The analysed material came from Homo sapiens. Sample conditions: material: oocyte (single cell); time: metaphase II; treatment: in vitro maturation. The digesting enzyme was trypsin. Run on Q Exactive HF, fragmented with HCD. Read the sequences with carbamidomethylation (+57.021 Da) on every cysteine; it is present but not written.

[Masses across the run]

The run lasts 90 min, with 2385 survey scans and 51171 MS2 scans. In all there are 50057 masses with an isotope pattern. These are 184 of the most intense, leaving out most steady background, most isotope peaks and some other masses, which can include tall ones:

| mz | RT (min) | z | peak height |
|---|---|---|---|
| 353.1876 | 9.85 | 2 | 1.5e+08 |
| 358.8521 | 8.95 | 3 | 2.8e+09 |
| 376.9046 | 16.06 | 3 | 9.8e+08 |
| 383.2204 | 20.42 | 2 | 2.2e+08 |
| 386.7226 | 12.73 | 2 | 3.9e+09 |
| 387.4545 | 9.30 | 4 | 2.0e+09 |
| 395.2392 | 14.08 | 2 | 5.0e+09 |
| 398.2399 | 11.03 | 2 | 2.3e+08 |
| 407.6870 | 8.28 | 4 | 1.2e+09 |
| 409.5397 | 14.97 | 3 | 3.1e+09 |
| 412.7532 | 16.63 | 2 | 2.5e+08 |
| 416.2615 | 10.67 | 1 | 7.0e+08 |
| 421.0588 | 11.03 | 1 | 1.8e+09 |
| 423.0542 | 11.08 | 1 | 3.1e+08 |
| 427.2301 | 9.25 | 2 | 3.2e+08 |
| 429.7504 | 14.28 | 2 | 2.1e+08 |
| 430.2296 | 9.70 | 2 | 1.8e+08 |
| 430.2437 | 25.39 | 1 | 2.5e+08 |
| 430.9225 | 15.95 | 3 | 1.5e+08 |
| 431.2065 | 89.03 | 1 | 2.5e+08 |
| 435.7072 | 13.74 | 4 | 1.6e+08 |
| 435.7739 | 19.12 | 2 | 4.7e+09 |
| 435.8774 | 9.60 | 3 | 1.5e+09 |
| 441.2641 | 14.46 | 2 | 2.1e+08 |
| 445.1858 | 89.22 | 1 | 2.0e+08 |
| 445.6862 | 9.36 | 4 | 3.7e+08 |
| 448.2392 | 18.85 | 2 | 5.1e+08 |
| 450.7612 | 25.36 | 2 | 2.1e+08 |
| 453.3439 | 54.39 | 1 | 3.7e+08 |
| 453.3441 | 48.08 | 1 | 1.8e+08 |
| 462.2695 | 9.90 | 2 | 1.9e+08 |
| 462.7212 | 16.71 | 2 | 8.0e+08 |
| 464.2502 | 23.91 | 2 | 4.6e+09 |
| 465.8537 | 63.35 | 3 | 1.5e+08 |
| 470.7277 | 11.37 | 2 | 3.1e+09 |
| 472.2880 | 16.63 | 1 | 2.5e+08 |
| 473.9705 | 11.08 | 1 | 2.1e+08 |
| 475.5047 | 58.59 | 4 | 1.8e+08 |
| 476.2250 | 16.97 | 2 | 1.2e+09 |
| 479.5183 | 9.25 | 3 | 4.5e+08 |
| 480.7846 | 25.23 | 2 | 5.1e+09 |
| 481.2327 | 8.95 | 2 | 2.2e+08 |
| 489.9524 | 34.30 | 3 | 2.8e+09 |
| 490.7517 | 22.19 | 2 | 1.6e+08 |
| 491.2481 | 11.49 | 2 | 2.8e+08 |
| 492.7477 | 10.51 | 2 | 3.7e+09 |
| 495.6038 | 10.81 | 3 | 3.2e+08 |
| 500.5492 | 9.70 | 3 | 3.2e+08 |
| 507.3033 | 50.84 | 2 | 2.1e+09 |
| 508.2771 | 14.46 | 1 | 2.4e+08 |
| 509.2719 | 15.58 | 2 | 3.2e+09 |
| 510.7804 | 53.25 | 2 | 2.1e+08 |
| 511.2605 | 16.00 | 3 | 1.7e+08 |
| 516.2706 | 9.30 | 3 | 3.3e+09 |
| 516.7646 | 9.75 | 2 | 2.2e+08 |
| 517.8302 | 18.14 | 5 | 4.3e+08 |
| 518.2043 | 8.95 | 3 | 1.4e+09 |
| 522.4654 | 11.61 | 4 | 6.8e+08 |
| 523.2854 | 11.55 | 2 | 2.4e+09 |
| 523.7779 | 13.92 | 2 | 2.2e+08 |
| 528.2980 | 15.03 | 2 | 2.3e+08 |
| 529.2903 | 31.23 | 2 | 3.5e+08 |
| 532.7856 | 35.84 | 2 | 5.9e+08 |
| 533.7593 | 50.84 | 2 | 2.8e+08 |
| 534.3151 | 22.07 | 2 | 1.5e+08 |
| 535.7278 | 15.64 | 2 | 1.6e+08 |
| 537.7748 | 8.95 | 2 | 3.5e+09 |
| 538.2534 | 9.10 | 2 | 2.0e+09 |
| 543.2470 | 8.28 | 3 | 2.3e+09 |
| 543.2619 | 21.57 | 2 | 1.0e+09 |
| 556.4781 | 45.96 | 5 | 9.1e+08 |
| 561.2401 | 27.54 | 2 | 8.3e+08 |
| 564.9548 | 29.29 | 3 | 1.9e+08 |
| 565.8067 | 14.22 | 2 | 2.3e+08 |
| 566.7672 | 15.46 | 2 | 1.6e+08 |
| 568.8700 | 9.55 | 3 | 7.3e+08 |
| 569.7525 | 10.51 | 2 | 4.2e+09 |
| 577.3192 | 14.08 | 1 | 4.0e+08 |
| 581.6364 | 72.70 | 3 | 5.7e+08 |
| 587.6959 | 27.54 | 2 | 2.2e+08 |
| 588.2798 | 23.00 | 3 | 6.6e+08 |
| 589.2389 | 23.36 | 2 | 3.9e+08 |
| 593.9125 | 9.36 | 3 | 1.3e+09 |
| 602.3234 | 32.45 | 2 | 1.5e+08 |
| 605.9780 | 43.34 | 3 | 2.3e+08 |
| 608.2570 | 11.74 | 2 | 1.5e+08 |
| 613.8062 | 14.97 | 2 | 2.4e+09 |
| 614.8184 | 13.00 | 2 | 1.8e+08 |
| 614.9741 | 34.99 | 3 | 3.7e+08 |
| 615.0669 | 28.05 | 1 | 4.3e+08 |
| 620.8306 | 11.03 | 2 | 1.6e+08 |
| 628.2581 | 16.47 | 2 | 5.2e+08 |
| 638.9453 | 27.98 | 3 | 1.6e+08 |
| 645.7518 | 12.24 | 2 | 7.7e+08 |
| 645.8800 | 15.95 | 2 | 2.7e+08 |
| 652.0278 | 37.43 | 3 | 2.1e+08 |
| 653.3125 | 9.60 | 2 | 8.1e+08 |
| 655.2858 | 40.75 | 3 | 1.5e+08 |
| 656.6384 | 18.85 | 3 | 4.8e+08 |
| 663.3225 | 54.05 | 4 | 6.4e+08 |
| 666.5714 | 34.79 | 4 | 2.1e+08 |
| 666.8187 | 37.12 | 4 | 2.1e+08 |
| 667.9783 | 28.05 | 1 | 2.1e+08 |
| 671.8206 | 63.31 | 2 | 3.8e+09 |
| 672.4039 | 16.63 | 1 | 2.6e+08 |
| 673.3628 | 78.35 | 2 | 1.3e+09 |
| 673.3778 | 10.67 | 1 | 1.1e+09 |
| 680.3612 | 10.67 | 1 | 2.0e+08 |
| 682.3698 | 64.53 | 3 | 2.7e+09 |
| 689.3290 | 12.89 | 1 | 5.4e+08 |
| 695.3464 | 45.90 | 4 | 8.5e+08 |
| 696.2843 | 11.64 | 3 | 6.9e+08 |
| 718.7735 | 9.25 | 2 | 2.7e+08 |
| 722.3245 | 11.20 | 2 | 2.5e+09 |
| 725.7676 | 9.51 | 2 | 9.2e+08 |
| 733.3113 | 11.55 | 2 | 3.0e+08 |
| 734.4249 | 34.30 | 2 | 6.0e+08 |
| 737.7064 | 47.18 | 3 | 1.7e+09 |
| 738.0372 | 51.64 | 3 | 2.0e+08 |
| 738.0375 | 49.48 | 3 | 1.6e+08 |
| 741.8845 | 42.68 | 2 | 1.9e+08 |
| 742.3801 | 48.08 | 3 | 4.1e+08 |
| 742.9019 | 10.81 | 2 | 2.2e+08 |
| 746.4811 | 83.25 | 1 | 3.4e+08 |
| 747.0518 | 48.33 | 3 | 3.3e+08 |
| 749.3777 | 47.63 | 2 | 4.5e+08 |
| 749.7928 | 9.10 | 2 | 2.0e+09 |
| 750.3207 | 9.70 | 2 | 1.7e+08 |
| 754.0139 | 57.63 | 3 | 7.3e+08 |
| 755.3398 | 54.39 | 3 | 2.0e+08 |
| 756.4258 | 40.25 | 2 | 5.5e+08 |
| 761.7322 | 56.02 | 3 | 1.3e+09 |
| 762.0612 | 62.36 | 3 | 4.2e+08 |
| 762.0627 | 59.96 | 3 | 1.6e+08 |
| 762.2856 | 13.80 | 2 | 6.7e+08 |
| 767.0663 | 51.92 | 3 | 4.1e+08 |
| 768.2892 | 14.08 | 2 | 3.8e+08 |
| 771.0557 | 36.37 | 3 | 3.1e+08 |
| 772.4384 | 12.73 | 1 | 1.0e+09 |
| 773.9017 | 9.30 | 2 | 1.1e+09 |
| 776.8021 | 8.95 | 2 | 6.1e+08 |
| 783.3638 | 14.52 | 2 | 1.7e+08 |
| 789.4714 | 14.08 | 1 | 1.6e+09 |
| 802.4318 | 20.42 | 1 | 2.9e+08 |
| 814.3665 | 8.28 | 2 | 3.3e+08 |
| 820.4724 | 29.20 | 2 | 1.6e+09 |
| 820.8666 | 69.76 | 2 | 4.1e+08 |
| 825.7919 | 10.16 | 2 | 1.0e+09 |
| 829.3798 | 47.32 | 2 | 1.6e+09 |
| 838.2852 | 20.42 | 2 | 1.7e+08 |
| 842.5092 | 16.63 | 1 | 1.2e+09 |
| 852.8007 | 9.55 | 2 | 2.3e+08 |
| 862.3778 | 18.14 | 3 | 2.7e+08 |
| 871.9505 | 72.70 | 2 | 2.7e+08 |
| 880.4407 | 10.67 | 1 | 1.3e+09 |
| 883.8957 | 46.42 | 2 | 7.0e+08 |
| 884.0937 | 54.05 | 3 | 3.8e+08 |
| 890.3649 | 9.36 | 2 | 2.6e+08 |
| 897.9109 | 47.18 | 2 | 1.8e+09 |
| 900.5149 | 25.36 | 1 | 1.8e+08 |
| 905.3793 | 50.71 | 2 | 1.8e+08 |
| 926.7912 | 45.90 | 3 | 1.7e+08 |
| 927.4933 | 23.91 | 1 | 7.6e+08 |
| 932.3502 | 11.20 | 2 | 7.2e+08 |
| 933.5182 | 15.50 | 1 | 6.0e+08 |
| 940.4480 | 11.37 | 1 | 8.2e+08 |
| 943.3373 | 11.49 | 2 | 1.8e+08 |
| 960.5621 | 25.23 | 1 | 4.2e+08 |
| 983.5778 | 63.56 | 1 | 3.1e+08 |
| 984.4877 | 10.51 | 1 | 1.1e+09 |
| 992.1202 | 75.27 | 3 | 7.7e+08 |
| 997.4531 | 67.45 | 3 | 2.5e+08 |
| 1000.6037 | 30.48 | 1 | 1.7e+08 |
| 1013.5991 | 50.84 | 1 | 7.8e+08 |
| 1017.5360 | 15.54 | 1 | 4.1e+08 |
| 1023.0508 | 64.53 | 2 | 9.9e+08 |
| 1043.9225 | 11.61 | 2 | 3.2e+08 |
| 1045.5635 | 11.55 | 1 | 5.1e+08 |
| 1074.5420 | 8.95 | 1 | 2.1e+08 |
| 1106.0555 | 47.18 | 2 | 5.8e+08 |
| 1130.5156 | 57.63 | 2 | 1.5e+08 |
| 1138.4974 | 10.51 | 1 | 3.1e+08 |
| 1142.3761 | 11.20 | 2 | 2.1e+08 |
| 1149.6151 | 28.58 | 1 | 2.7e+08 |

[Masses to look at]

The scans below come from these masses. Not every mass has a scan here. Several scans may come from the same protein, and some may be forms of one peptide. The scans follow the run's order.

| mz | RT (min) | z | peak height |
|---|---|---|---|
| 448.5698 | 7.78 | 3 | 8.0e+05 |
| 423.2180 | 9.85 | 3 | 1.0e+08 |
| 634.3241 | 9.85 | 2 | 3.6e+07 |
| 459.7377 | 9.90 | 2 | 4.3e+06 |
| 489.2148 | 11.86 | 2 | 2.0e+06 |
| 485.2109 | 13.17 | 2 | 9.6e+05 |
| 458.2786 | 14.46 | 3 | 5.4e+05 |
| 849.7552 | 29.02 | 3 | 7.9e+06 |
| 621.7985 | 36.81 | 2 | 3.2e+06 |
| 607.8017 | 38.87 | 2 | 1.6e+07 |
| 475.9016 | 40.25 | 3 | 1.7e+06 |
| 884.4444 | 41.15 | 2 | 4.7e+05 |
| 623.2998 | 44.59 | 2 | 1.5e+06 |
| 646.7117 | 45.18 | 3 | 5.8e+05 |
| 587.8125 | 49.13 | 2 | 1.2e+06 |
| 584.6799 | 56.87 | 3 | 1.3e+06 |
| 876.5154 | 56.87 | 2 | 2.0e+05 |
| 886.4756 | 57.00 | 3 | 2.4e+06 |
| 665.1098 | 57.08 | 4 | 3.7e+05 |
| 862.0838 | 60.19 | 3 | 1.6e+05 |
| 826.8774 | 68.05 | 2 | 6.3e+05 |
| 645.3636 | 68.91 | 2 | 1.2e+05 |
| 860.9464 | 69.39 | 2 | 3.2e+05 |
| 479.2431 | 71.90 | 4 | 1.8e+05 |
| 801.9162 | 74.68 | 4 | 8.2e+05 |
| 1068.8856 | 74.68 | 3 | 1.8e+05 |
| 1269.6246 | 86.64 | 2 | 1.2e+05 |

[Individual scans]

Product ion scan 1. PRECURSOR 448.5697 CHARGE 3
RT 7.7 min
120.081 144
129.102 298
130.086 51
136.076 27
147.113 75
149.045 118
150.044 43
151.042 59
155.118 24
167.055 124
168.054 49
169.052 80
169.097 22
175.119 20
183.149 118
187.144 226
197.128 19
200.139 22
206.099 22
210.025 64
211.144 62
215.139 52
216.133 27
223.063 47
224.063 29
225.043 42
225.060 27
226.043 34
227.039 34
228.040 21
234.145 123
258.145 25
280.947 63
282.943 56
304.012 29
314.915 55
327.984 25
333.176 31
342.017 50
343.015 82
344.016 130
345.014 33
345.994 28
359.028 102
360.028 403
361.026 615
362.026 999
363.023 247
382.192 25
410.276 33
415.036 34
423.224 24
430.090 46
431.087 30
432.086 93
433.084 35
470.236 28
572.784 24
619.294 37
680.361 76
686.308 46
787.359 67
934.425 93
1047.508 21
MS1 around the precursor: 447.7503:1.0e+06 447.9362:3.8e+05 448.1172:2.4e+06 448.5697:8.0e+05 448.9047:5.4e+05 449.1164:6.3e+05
Fragment matches: imm F (120.081), y1-H2O (129.102), y1-NH3 (130.086), y1 (147.113), b4-NH3++ (197.128), b2 (200.139), y2-H2O (258.145), y3 (333.176), y10+++ (382.192), b4 (410.276), y4 (470.236), y10++ (572.784), y6 (686.308), y7 (787.359), y8 (934.425), y9 (1047.508)
Sequence: KAPIFTSEHGEK (90%)
From: Cytoplasmic protein NCK2 (NCK2, O43639)

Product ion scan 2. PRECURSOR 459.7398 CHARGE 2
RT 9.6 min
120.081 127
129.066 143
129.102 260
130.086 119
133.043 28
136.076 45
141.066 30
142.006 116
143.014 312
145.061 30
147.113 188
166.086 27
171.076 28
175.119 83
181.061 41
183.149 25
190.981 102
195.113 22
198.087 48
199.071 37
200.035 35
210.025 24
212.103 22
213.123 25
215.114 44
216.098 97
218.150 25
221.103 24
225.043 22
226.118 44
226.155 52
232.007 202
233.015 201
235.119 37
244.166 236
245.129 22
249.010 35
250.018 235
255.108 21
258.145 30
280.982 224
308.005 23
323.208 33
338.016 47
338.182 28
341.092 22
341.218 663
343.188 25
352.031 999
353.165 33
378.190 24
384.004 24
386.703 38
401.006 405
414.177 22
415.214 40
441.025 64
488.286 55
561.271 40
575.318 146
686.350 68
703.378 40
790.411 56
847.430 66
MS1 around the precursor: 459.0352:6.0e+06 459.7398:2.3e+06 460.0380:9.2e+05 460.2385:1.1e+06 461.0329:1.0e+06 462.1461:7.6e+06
Fragment matches: imm F (120.081), b2 (129.066), y1-H2O (129.102), y1-NH3 (130.086), y1 (147.113), b3-H2O (198.087), b3 (216.098), y2-H2O (226.155), y2 (244.166), y3-H2O (323.208), y3 (341.218), y6-H2O++ (343.188), y7-H2O++ (386.703), y8-H2O++ (415.214), y4 (488.286), y5 (575.318), y6-NH3 (686.350), y6 (703.378), y7 (790.411), y8 (847.430)
Sequence: AGSQSFPPK (99%)
From: NACHT, LRR and PYD domains-containing protein 9 (NLRP9, Q7RTR0)

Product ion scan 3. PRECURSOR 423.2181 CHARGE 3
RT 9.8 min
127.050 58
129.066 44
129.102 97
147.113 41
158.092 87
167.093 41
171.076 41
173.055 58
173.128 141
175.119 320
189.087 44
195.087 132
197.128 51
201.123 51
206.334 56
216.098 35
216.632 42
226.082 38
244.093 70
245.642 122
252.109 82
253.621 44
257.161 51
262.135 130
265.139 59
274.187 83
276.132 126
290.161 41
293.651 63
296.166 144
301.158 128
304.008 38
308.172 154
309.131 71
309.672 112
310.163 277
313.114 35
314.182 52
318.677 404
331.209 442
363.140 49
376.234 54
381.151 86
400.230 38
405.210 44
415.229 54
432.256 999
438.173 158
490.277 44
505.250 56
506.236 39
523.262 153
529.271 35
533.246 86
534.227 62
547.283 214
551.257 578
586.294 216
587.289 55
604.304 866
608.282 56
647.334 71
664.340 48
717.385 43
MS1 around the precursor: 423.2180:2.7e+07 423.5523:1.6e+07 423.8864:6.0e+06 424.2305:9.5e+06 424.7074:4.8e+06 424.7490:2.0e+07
Fragment matches: y1-NH3 (158.092), int GH-CO (167.093), int GD (173.055), y1 (175.119), int GH (195.087), int NE-CO (216.098), y4++ (216.632), int NE-H2O (226.082), int NE (244.093), int HN (252.109), y2-NH3 (257.161), y5-H2O++ (265.139), y2 (274.187), b5++ (276.132), b3-H2O (290.161), y6-H2O++ (293.651), b3 (308.172), int GHN (309.131), y3-NH3 (314.182), y3 (331.209), int HNE-H2O (363.140), int HNE (381.151), y4-NH3 (415.229), y4 (432.256), int GHNE (438.173), a5 (523.262), y5-H2O (529.271), b5-H2O (533.246), b5-NH3 (534.227), y5 (547.283), b5 (551.257), y6-H2O (586.294), y6 (604.304), b6 (664.340), y7 (717.385)
Sequence: LGHNEIGDTGVR (99%)
From: NACHT, LRR and PYD domains-containing protein 9 (NLRP9, Q7RTR0)

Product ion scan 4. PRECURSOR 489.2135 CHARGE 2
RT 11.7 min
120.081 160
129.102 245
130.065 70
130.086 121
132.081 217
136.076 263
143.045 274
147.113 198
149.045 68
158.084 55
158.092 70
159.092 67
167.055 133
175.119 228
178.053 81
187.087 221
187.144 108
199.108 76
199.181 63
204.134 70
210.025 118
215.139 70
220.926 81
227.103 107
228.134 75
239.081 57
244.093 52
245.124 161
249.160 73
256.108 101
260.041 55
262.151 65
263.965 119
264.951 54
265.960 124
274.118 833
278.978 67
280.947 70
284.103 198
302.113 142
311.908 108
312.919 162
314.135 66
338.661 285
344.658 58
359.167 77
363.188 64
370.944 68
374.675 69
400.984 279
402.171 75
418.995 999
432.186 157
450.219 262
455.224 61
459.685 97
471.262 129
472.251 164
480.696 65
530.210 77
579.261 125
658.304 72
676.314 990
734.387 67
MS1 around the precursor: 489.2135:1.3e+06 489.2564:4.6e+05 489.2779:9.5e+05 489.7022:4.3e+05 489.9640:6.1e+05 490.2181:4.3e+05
Fragment matches: y1-H2O (129.102), y1-NH3 (130.086), y1 (147.113), imm W (159.092), a2 (274.118), b2-H2O (284.103), b2 (302.113), int PES (314.135), y6++ (338.661), y3 (363.188), y4 (450.219), precursor-NH3++ (480.696), int PESSE (530.210), y5 (579.261), y6-H2O (658.304), y6 (676.314)
Sequence: DWPESSEK (99%)
From: NACHT, LRR and PYD domains-containing protein 9 (NLRP9, Q7RTR0)

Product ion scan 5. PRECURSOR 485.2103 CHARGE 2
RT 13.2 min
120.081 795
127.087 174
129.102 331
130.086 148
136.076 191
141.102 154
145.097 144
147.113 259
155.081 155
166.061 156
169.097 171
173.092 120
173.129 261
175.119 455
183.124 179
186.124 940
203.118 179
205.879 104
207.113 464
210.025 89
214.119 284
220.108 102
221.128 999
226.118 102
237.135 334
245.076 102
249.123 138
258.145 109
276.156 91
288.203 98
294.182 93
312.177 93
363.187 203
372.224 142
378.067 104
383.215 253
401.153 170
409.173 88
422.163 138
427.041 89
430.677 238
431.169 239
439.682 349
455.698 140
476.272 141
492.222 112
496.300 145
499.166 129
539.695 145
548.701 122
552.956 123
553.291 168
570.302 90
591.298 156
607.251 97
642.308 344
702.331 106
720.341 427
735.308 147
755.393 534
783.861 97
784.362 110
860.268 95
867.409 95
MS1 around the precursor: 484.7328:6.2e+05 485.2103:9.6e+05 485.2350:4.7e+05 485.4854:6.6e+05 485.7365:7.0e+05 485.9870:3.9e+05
Fragment matches: imm F (120.081), y1 (175.119), a2 (207.113), y4 (492.222), y5 (607.251), y6 (735.308)
Sequence: SFQDMADR (85%)
From: Exocyst complex component 4 (EXOC4, Q96A65)

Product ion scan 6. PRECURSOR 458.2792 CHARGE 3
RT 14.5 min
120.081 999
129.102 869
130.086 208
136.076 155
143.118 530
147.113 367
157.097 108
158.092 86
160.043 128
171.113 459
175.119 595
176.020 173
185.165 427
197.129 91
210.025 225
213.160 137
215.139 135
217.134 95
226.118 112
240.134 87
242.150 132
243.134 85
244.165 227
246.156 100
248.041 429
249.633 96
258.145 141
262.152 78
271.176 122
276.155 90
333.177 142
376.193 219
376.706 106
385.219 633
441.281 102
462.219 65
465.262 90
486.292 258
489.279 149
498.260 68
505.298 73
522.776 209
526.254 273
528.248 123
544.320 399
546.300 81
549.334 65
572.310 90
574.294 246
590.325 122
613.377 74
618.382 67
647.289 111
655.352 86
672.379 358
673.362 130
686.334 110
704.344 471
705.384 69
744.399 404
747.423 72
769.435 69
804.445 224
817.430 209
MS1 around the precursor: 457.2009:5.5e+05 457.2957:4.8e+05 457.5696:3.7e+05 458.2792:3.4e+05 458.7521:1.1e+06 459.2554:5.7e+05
Fragment matches: imm F (120.081), y1-H2O (129.102), y1-NH3 (130.086), y1 (147.113), y2-H2O (258.145), y2 (276.155), y4 (486.292), b9++ (549.334), y10++ (613.377)
Sequence: FKELLKQPLEK (90%)
From: NACHT, LRR and PYD domains-containing protein 9 (NLRP9, Q7RTR0)
Probable second peptide in the scan: LGELTGTVK [z=2] - b2 (171.113), y5 (505.298), y6 (618.382), y7 (747.423), y8 (804.445)

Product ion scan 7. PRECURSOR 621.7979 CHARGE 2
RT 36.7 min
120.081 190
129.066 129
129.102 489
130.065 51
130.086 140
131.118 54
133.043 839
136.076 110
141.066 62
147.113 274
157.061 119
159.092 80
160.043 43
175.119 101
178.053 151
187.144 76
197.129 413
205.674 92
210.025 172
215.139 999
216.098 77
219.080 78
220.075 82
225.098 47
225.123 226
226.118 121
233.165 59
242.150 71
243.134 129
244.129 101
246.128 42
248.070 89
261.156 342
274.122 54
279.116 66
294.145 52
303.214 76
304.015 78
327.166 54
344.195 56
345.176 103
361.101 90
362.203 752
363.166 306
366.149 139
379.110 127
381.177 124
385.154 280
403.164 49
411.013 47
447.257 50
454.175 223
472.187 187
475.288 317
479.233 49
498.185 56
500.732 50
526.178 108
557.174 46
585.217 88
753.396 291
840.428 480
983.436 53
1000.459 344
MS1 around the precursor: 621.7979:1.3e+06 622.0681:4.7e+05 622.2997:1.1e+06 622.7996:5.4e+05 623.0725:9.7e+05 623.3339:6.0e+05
Fragment matches: imm F (120.081), y1-H2O (129.102), y1-NH3 (130.086), imm C(cam) (133.043), y1 (147.113), a2 (215.139), int TN (216.098), int SM (219.080), int CS-CO (220.075), b2-H2O (225.123), b2 (243.134), y2-NH3 (244.129), int LC-CO (246.128), int CS (248.070), y2 (261.156), int LC (274.122), int MF (279.116), y3-H2O (344.195), y3-NH3 (345.176), int CSM-H2O (361.101), y3 (362.203), int SMF (366.149), int CSM (379.110), b3-H2O (385.154), b3 (403.164), b4-H2O (472.187), y4 (475.288), int SMFI (479.233), y8++ (500.732), int CSMF (526.178), y6 (753.396), y7 (840.428), y8-NH3 (983.436), y8 (1000.459)
Sequence: ELCSMFITNK (99%)
From: NACHT, LRR and PYD domains-containing protein 9 (NLRP9, Q7RTR0)

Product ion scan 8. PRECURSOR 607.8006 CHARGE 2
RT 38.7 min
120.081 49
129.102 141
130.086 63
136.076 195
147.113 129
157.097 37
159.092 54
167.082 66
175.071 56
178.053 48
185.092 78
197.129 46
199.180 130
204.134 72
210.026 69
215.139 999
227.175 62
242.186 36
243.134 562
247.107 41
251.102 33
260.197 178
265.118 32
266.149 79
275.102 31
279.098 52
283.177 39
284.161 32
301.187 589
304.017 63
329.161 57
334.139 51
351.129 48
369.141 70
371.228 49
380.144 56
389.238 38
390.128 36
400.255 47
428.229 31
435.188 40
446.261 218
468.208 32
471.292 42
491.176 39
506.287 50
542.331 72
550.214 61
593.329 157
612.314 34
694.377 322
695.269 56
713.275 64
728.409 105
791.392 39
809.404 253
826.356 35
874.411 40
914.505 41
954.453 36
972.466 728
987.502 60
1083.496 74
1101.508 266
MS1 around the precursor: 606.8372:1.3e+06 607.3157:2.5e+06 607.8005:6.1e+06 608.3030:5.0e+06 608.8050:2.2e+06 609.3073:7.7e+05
Fragment matches: imm F (120.081), y1-H2O (129.102), y1-NH3 (130.086), imm Y (136.076), y1 (147.113), a2 (215.139), y2-H2O (242.186), b2 (243.134), int YD-CO (251.102), y2 (260.197), int YD (279.098), int FGE (334.139), y3-H2O (371.228), int YDT (380.144), y3 (389.238), int TFGE (435.188), y4 (446.261), y5 (593.329), y6 (694.377), y7-H2O (791.392), y7 (809.404), b7 (826.356), y8-H2O (954.453), y8 (972.466), y9-H2O (1083.496), y9 (1101.508)
Sequence: IEYDTFGELK (99%)
From: Fumarate hydratase, mitochondrial (FH, P07954)
Probable second peptide in the scan: DSPSVWAAVPGK [z=2] - y2 (204.134), y3 (301.187), y4 (400.255), y5 (471.292), y6 (542.331), y7 (728.409), y9 (914.505)

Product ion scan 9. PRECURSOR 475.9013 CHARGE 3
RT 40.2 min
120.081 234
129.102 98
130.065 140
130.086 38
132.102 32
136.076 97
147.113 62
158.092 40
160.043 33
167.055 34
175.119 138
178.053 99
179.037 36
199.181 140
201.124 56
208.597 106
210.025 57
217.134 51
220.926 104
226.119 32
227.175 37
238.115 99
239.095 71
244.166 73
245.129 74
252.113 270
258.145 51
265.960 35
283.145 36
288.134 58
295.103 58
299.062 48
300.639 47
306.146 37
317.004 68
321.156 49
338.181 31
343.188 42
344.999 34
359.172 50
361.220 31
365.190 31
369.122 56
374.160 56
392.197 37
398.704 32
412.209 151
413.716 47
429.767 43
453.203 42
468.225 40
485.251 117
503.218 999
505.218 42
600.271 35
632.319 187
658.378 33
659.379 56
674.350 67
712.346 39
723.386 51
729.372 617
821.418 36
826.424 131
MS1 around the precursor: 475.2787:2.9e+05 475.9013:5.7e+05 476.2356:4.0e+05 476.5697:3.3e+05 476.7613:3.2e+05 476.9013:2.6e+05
Fragment matches: imm F (120.081), imm Y (136.076), y1-NH3 (158.092), y1 (175.119), int PF-CO (217.134), int PF (245.129), b3++ (252.113), b4++ (300.639), y2-NH3 (321.156), y2 (338.181), b2 (343.188), y5++ (365.190), int PFF (392.197), y6++ (413.716), y3-NH3 (468.225), y3 (485.251), b3 (503.218), b4 (600.271), y4 (632.319), y5-NH3 (712.346), y5 (729.372), y6 (826.424)
Sequence: RWCPPPFFYR (99%)
From: Y-box-binding protein 2 (YBX2, Q9Y2T7)

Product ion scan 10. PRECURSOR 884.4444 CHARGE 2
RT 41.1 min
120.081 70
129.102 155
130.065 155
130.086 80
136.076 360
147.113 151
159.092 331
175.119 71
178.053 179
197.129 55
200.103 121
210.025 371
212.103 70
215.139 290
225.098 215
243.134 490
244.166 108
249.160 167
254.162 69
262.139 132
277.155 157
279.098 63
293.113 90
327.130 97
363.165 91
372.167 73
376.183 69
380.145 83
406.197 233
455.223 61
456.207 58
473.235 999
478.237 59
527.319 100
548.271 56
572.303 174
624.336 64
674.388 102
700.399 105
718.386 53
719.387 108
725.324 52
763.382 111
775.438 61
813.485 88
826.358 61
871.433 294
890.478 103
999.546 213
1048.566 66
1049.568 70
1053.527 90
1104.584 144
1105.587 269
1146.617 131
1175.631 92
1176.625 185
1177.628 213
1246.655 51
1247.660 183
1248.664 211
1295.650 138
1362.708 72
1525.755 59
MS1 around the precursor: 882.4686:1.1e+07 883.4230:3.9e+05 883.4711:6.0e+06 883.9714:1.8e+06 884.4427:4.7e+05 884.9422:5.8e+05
Against scan 8, the neutral mass is about 553.29 Da heavier. The peaks in common include that scan's b2, b7 and y1. Moved by the same mass: that scan's y2 to 813.485 (y7 here), y4 to 999.546 (y9 here), y5 to 1146.617 (y10 here), y6 to 1247.660 (y11 here), y8 to 1525.755 (y13 here).
Fragment matches: imm F (120.081), y1-H2O (129.102), y1-NH3 (130.086), imm Y (136.076), y1 (147.113), int VP (197.129), int PN (212.103), a2 (215.139), b2 (243.134), y2 (262.139), int YD (279.098), int EY (293.113), int PND (327.130), y3 (376.183), int YDT (380.145), b3 (406.197), y4-H2O (455.223), y4-NH3 (456.207), y4 (473.235), y5 (572.303), y11++ (624.336), y6 (700.399), y13++ (763.382), y7 (813.485), b7 (826.358), y9 (999.546), y10 (1146.617), y11 (1247.660), y11 13C (1248.664), b11 (1295.650), y13 (1525.755)
Sequence: IEYDTFGELKVPNDK (99%)
From: Fumarate hydratase, mitochondrial (FH, P07954)

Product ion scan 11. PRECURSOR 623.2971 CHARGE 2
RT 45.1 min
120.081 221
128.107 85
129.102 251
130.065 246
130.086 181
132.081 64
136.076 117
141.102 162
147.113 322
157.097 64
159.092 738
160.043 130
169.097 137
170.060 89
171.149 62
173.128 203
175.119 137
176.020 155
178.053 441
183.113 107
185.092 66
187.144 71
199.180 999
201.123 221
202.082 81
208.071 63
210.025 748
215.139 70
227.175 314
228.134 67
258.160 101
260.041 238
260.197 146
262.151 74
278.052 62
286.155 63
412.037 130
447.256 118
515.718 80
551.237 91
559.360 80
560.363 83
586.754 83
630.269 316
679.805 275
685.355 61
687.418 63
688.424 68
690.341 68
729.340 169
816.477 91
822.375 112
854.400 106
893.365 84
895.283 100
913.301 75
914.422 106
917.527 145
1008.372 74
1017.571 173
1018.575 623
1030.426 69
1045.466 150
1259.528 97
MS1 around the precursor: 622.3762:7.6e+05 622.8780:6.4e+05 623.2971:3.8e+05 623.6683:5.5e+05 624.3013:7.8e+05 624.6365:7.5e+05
Fragment matches: imm F (120.081), y1-H2O (129.102), y1-NH3 (130.086), imm Y (136.076), y1 (147.113), a2 (173.128), b2-H2O (183.113), b2 (201.123), y2 (260.197), y5 (685.355), y7 (914.422), y8 (1045.466)
Sequence: VTMNDFDYLK (99%)
From: RAC-beta serine/threonine-protein kinase (AKT2, P31751)

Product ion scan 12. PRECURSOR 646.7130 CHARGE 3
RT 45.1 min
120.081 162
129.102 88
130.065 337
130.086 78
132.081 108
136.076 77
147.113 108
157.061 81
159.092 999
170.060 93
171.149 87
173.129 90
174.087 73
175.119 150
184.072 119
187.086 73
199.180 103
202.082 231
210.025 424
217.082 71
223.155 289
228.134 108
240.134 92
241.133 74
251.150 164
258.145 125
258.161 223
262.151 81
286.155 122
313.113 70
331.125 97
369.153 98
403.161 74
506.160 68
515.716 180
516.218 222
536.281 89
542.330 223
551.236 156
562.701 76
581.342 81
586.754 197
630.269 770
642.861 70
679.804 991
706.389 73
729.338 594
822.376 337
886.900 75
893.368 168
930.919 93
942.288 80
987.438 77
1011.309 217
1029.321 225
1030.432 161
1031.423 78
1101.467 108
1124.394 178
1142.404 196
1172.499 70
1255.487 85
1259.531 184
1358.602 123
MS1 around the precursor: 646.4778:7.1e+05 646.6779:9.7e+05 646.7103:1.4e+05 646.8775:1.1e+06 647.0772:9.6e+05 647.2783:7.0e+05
Fragment matches: y1-H2O (129.102), y1-NH3 (130.086), y1 (147.113), a2 (223.155), b2 (251.150), y2-NH3 (258.145), b10++ (536.281), y5 (542.330), b7 (706.389)
Sequence: HIAAAIEVHEVLLPGLQK (65%)
From: Fumarate hydratase, mitochondrial (FH, P07954), if the peptide is right

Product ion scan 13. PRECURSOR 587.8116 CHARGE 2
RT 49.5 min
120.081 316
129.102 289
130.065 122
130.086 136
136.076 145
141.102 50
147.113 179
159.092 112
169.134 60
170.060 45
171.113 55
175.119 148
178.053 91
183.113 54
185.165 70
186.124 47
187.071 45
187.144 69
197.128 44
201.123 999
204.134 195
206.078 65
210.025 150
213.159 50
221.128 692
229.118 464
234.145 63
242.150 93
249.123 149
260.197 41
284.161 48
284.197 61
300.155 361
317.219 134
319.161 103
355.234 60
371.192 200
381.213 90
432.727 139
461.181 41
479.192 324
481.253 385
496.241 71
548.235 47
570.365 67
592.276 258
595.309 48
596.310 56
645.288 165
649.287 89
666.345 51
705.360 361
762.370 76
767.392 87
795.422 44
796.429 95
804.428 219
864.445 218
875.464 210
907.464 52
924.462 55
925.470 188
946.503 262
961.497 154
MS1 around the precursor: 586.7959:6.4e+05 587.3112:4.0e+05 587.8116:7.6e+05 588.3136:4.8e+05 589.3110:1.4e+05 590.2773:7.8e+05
Fragment matches: y1-H2O (129.102), y1-NH3 (130.086), y1 (147.113), int AV (171.113), int VL-CO (185.165), y2-H2O (186.124), a2 (201.123), y2 (204.134), int VL (213.159), b2 (229.118), int AAV (242.150), int AVL (284.197), b3 (300.155), y3 (319.161), int IAAV (355.234), b4 (371.192), y4-H2O (461.181), y4 (479.192), y5 (592.276), y6 (705.360), y7 (804.428), y8 (875.464), y9 (946.503)
Sequence: DIAAVLICN[Deamidated]GK (99%)
From: NACHT, LRR and PYD domains-containing protein 9 (NLRP9, Q7RTR0)

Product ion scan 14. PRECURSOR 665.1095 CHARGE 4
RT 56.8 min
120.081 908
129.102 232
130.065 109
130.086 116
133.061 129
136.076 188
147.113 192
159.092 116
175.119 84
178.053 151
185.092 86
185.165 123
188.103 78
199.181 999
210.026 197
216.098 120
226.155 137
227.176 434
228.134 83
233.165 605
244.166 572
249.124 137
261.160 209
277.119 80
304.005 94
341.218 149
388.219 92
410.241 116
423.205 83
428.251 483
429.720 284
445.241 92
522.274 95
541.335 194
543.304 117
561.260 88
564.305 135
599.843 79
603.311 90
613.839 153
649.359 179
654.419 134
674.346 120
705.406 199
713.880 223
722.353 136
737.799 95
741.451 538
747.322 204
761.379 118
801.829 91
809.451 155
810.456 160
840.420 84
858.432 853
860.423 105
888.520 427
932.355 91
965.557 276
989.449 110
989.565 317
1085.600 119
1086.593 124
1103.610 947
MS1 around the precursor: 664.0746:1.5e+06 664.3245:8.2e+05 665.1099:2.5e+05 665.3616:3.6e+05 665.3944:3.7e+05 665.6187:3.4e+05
Fragment matches: imm F (120.081), y1-H2O (129.102), y1-NH3 (130.086), y1 (147.113), int SAG (216.098), a2 (233.165), b2 (261.160), y4 (388.219), int PPPM (423.205), y10++ (429.720), y5 (445.241), int PPPMV (522.274), y7 (603.311), y8 (674.346), y9 (761.379), y10-H2O (840.420), y10 (858.432), b9 (965.557)
Sequence: FIPRPPSVAPPPMVAEIPSAGTGPGSK (90%)
From: Y-box-binding protein 2 (YBX2, Q9Y2T7)
Probable second peptide in the scan: IINTFSILPSPK [z=2] - b2 (227.176), y2 (244.166), b3 (341.218), y4 (428.251), y5 (541.335), y6 (654.419), y7 (741.451), y8 (888.520), y9 (989.565), y10 (1103.610)

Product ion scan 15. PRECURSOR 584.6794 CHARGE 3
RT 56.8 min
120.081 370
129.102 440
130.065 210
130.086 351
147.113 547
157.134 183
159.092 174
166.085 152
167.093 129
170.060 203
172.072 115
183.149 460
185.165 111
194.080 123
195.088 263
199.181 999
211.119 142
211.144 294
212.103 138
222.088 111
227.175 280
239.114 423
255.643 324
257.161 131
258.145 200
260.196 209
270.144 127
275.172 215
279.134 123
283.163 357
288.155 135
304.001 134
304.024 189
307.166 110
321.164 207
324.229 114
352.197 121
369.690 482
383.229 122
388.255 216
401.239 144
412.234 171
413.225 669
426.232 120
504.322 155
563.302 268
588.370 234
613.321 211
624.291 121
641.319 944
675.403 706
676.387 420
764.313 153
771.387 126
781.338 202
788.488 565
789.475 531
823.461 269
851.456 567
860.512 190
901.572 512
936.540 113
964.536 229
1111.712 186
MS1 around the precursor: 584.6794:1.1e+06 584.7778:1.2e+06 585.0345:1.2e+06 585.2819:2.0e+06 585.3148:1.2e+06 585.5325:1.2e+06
Fragment matches: y1-H2O (129.102), y1-NH3 (130.086), y1 (147.113), int PI-CO (183.149), int II-CO (199.181), int PI (211.144), int II (227.175), b4++ (255.643), y2-H2O (257.161), y2-NH3 (258.145), int LSS-H2O (270.144), y2 (275.172), int LSS (288.155), b5++ (321.164), int PII (324.229), b6++ (369.690), y3 (388.255), int ILSS (401.239), b3 (413.225), b7++ (426.232), y5 (588.370), a5 (613.321), b5-NH3 (624.291), b5 (641.319), y6 (675.403), y7 (788.488), a7 (823.461), b7 (851.456), y8 (901.572), a8 (936.540), b8 (964.536), y10 (1111.712)
Sequence: QRQPMPIILSSLLQK (99%)
From: NACHT, LRR and PYD domains-containing protein 9 (NLRP9, Q7RTR0)
Probable second peptide in the scan: NGGLGHMNIALLSDLTK [z=3] - b2 (172.072), y5 (563.302), y6 (676.387), b8 (781.338), y7 (789.475), y8 (860.512)

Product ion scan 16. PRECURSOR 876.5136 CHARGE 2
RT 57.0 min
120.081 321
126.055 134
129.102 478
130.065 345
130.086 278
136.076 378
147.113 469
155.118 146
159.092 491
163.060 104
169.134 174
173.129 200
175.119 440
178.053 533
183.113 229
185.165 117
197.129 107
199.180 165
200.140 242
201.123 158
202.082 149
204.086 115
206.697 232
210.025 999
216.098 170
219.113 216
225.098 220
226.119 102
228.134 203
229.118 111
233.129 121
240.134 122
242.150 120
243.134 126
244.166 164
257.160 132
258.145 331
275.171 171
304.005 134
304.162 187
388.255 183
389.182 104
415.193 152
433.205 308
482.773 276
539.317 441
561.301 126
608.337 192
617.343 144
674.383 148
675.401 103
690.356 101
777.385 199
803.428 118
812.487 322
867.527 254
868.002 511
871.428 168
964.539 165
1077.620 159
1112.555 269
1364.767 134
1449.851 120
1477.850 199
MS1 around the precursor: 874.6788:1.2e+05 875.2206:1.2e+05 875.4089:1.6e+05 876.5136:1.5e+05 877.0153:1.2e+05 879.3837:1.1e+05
The same neutral mass as scan 15, at another charge and at about the same time. The peaks in common include that scan's b8, y1, y2, y3 and y6.
Fragment matches: y1-H2O (129.102), y1-NH3 (130.086), y1 (147.113), y2-H2O (257.160), y2-NH3 (258.145), y2 (275.171), y3 (388.255), b8++ (482.773), b9++ (539.317), b11-H2O++ (617.343), b12-NH3++ (674.383), y6 (675.401), y14++ (812.487), precursor-NH3++ (868.002), b8 (964.539), b9 (1077.620), b12 (1364.767), y13-H2O (1449.851), b13 (1477.850)
Sequence: QRQPMPIILSSLLQK (90%)
From: NACHT, LRR and PYD domains-containing protein 9 (NLRP9, Q7RTR0)

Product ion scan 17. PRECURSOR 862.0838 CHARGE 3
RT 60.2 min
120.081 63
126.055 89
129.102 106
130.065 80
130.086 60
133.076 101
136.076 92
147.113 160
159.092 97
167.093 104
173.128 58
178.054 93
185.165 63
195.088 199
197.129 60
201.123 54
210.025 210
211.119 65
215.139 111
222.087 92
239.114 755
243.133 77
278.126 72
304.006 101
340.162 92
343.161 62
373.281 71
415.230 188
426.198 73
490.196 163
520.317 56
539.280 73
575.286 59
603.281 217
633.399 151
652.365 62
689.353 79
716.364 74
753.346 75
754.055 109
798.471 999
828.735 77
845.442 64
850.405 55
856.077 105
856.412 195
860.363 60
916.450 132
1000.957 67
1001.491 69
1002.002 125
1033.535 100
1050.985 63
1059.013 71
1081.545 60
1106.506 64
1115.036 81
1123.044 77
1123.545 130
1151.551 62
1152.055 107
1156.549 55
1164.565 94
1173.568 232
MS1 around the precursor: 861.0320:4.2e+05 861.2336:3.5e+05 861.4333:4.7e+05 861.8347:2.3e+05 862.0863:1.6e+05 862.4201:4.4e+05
Fragment matches: imm F (120.081), y1-H2O (129.102), y1-NH3 (130.086), imm Y (136.076), y1 (147.113), a2 (211.119), b2 (239.114), b3 (340.162), b7 (753.346), b8 (850.405), precursor-H2O+++ (856.077), precursor-NH3+++ (856.412), y16++ (916.450), y19++ (1059.013), y20++ (1123.044), y20++ 13C (1123.545), y21-H2O++ (1164.565), y21++ (1173.568)
Sequence: THTQDAVPLTLGQEFSGYVQQVK plus a calcium ion in place of two protons (+37.947 Da), site not determined (40%)
From: Fumarate hydratase, mitochondrial (FH, P07954), if the peptide is right

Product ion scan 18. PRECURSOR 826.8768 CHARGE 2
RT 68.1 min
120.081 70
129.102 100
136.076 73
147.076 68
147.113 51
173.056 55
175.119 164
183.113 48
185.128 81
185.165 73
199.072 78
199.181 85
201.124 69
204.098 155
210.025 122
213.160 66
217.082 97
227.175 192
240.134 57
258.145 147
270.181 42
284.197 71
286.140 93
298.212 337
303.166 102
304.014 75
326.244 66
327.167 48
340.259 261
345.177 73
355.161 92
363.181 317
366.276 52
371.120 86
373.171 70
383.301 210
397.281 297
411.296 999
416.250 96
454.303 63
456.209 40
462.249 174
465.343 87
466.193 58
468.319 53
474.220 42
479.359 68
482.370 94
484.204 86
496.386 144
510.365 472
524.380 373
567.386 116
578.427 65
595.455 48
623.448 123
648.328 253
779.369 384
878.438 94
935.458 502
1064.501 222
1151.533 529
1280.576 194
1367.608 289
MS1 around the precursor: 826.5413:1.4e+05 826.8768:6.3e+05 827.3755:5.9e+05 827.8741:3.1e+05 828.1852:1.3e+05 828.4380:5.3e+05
Fragment matches: b2 (173.056), y1 (175.119), a3 (258.145), b3 (286.140), a4 (345.177), b4-H2O (355.161), y3 (363.181), b4 (373.171), y4 (462.249), int GVMW (474.220), b5-H2O (484.204), y5 (648.328), y6 (779.369), y7 (878.438), y8 (935.458), y9 (1064.501), y10 (1151.533), y11 (1280.576), y12 (1367.608)
Sequence: N[Deamidated]GLSESEGVMWVGMR (98%)
From: NACHT, LRR and PYD domains-containing protein 9 (NLRP9, Q7RTR0)

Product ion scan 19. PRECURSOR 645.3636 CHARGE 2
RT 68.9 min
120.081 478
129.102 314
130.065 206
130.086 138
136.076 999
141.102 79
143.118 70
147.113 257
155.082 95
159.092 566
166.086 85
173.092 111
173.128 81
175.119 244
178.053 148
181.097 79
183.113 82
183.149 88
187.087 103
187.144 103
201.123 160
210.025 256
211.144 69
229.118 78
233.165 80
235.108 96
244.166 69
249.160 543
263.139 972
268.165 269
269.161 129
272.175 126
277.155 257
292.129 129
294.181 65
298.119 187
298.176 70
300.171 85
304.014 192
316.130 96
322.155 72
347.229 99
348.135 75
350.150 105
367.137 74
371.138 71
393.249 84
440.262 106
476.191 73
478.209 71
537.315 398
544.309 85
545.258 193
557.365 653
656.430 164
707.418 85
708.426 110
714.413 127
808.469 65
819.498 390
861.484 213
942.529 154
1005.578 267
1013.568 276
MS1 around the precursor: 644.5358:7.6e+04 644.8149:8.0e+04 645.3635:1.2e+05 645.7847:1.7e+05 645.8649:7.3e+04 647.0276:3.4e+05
Fragment matches: imm F (120.081), y1-H2O (129.102), y1-NH3 (130.086), imm Y (136.076), y1 (147.113), a2 (249.160), b2 (277.155), y2 (294.181), y5++ (298.176), y3 (393.249), y6 (708.426), y8 (942.529), y9 (1013.568)
Sequence: LYASFLTTVFK (90%)
From: NACHT, LRR and PYD domains-containing protein 9 (NLRP9, Q7RTR0)

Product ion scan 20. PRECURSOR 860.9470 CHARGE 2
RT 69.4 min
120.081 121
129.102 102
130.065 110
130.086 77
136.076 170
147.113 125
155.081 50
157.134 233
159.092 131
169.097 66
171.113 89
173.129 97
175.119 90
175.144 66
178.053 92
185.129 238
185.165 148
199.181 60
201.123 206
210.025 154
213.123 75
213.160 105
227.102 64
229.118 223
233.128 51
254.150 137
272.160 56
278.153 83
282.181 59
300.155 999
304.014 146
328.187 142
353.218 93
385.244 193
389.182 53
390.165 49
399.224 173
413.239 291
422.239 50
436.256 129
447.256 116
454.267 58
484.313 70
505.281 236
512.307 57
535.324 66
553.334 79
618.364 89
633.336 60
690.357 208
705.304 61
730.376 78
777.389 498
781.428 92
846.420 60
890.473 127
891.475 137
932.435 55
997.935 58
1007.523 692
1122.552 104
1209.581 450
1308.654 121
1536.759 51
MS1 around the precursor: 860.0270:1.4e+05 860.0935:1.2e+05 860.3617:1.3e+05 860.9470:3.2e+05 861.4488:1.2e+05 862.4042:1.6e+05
Fragment matches: y1-H2O (129.102), y1-NH3 (130.086), imm Y (136.076), y1 (147.113), a2 (157.134), b2 (185.129), int LV-CO (185.165), int LD-CO (201.123), int LV (213.160), int PE (227.102), int LD (229.118), a3 (272.160), y2 (278.153), b3 (300.155), int DLV (328.187), a4 (385.244), int PEY (390.165), b4 (413.239), a5 (484.313), y4 (505.281), b5 (512.307), y5 (618.364), int PEYINL (730.376), y6 (781.428), y8 (1007.523), y9 (1122.552), y10 (1209.581), y11 (1308.654), y13 (1536.759)
Sequence: ALDLVSDPEYINLMK (99%)
From: Ubiquitin carboxyl-terminal hydrolase MINDY-3 (MINDY3, Q9H8M7)

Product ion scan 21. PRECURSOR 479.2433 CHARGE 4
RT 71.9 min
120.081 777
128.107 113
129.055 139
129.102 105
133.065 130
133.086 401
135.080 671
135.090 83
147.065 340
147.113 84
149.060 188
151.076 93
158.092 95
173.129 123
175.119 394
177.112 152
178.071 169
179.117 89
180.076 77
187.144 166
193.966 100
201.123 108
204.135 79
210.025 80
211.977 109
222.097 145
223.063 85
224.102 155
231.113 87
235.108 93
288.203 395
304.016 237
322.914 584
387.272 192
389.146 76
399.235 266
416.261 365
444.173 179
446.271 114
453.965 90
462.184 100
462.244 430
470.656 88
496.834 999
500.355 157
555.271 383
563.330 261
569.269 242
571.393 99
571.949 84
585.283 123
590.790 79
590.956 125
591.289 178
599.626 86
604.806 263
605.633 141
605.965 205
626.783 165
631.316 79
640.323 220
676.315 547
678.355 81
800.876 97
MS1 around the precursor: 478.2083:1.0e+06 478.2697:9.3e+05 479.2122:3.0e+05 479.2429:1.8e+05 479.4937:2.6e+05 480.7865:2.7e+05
Fragment matches: imm F (120.081), y1-NH3 (158.092), a2 (173.129), y1 (175.119), b2 (201.123), y2 (288.203), y3-NH3 (399.235), y3 (416.261), y4 (563.330), y10++ (585.283), y14++ (800.876)
Sequence: VTLTCVAPLSGVDFQLR with a calcium ion in place of two protons (+37.947 Da) (unlocalised) (40%)
From: Alpha-1B-glycoprotein (A1BG, P04217), if the peptide is right

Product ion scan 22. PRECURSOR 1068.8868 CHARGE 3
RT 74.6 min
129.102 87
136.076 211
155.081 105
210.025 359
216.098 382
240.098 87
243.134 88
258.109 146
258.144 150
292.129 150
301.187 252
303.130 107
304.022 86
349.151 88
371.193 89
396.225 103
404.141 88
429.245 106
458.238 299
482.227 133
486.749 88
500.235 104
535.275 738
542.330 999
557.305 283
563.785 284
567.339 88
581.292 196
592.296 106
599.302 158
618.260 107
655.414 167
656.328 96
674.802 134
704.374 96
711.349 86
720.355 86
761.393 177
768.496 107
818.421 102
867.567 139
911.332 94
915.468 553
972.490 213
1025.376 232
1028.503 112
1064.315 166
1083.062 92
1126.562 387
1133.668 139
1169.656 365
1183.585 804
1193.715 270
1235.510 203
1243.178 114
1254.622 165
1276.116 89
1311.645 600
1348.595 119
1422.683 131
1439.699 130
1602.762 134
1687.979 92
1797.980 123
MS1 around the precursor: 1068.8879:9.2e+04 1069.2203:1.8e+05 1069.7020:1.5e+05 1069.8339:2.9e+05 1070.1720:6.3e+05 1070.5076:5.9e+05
Fragment matches: y1-H2O (129.102), b2 (216.098), y2-NH3 (258.144), b3 (303.130), int PGLQ (396.225), int SSND (404.141), y5 (542.330), y10++ (567.339), y6 (655.414), y7 (768.496), y8 (867.567), y10 (1133.668), y22++ (1169.656), y23++ (1243.178), y16 (1687.979)
Sequence: SQSSNDTFPTAMHIAAAIEVHEVLLPGLQK (90%)
From: Fumarate hydratase, mitochondrial (FH, P07954)

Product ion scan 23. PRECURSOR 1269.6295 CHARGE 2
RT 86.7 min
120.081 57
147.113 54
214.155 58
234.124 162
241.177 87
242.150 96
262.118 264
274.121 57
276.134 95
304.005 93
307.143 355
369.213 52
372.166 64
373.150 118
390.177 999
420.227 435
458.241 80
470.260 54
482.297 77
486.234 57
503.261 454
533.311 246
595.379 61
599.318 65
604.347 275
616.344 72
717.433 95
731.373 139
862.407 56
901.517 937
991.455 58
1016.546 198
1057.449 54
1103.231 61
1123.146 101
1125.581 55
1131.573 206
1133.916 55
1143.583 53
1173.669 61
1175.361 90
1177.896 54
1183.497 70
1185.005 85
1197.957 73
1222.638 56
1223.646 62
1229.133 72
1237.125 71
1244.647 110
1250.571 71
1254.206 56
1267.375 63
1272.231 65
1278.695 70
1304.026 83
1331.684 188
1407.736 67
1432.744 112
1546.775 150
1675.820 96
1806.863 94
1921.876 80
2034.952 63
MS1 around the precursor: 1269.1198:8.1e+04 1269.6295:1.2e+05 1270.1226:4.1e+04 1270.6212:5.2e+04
Fragment matches: imm F (120.081), y1 (147.113), int QI-CO (214.155), a2 (234.124), int QI (242.150), b2 (262.118), int LC (274.121), int FQ (276.134), y2 (307.143), int PSLA (369.213), b3-H2O (372.166), b3-NH3 (373.150), b3 (390.177), y3 (420.227), int AILC (458.241), int QILD (470.260), int PSLAI (482.297), b4-NH3 (486.234), b4 (503.261), y4 (533.311), int PSLAIL (595.379), b5-NH3 (599.318), y5 (604.347), b5 (616.344), y6 (717.433), b6 (731.373), b7 (862.407), y8 (901.517), b8 (991.455), y9 (1016.546), y10 (1131.573), y11 (1244.647), y12 (1331.684), y13 (1432.744), y14 (1546.775), y15 (1675.820), y16 (1806.863), y17 (1921.876), y18 (2034.952)
Sequence: NFQILDMENTSLDDPSLAILCK as its M+1 isotope (90%)
From: NACHT, LRR and PYD domains-containing protein 9 (NLRP9, Q7RTR0)

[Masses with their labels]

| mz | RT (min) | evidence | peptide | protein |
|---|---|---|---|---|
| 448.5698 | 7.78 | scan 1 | KAPIFTSEHGEK | NCK2 |
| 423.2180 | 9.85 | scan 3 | LGHNEIGDTGVR | NLRP9 |
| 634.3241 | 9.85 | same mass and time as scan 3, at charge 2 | LGHNEIGDTGVR | NLRP9 |
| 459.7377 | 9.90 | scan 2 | AGSQSFPPK | NLRP9 |
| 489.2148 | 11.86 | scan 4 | DWPESSEK | NLRP9 |
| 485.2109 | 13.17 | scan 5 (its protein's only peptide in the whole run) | SFQDMADR | EXOC4 (rests on one peptide) |
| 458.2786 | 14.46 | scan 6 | FKELLKQPLEK | NLRP9 |
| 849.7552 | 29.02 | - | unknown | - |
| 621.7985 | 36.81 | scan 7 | ELCSMFITNK | NLRP9 |
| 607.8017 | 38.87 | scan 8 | IEYDTFGELK | FH |
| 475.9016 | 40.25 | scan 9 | RWCPPPFFYR | YBX2 |
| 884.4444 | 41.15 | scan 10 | IEYDTFGELKVPNDK | FH |
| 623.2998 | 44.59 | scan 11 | VTMNDFDYLK | AKT2 |
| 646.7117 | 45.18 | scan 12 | HIAAAIEVHEVLLPGLQK (uncertain) | FH, if the peptide is right |
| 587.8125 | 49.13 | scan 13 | DIAAVLICN[Deamidated]GK | NLRP9 |
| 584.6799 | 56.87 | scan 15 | QRQPMPIILSSLLQK | NLRP9 |
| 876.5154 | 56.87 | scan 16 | QRQPMPIILSSLLQK | NLRP9 |
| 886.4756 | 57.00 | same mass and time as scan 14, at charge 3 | FIPRPPSVAPPPMVAEIPSAGTGPGSK | YBX2 |
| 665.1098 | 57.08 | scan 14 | FIPRPPSVAPPPMVAEIPSAGTGPGSK | YBX2 |
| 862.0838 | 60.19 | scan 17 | THTQDAVPLTLGQEFSGYVQQVK with a calcium ion in place of two protons (+37.947 Da); the site is not settled (only a guess) | FH, if the peptide is right |
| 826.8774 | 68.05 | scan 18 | N[Deamidated]GLSESEGVMWVGMR | NLRP9 |
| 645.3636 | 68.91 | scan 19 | LYASFLTTVFK | NLRP9 |
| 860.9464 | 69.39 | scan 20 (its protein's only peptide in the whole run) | ALDLVSDPEYINLMK | MINDY3 (rests on one peptide) |
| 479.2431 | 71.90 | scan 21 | VTLTCVAPLSGVDFQLR + a calcium ion in place of two protons (+37.947 Da) (site open) (only a guess) | A1BG, if the peptide is right |
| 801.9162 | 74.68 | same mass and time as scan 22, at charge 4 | SQSSNDTFPTAMHIAAAIEVHEVLLPGLQK | FH |
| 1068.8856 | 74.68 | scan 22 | SQSSNDTFPTAMHIAAAIEVHEVLLPGLQK | FH |
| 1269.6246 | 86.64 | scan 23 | NFQILDMENTSLDDPSLAILCK as its M+1 isotope | NLRP9 |

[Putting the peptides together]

- Scans 2, 3, 4, 6, 7, 13, 15, 16, 18, 19 and 23: 10 peptides of NACHT, LRR and PYD domains-containing protein 9 (NLRP9, Q7RTR0). These scans cover residues 26-36, 205-212, 249-263, 367-386, 418-432, 621-652, 847-857 and 863-874 of its 991 residues.
- Scans 8, 10 and 22: 3 peptides of Fumarate hydratase, mitochondrial (FH, P07954). These scans cover residues 52-66 and 184-213 of its 510 residues. Scans 12 and 17 may belong here too.
- Scans 9 and 14: 2 peptides of Y-box-binding protein 2 (YBX2, Q9Y2T7). These scans cover residues 183-209 and 222-231 of its 364 residues.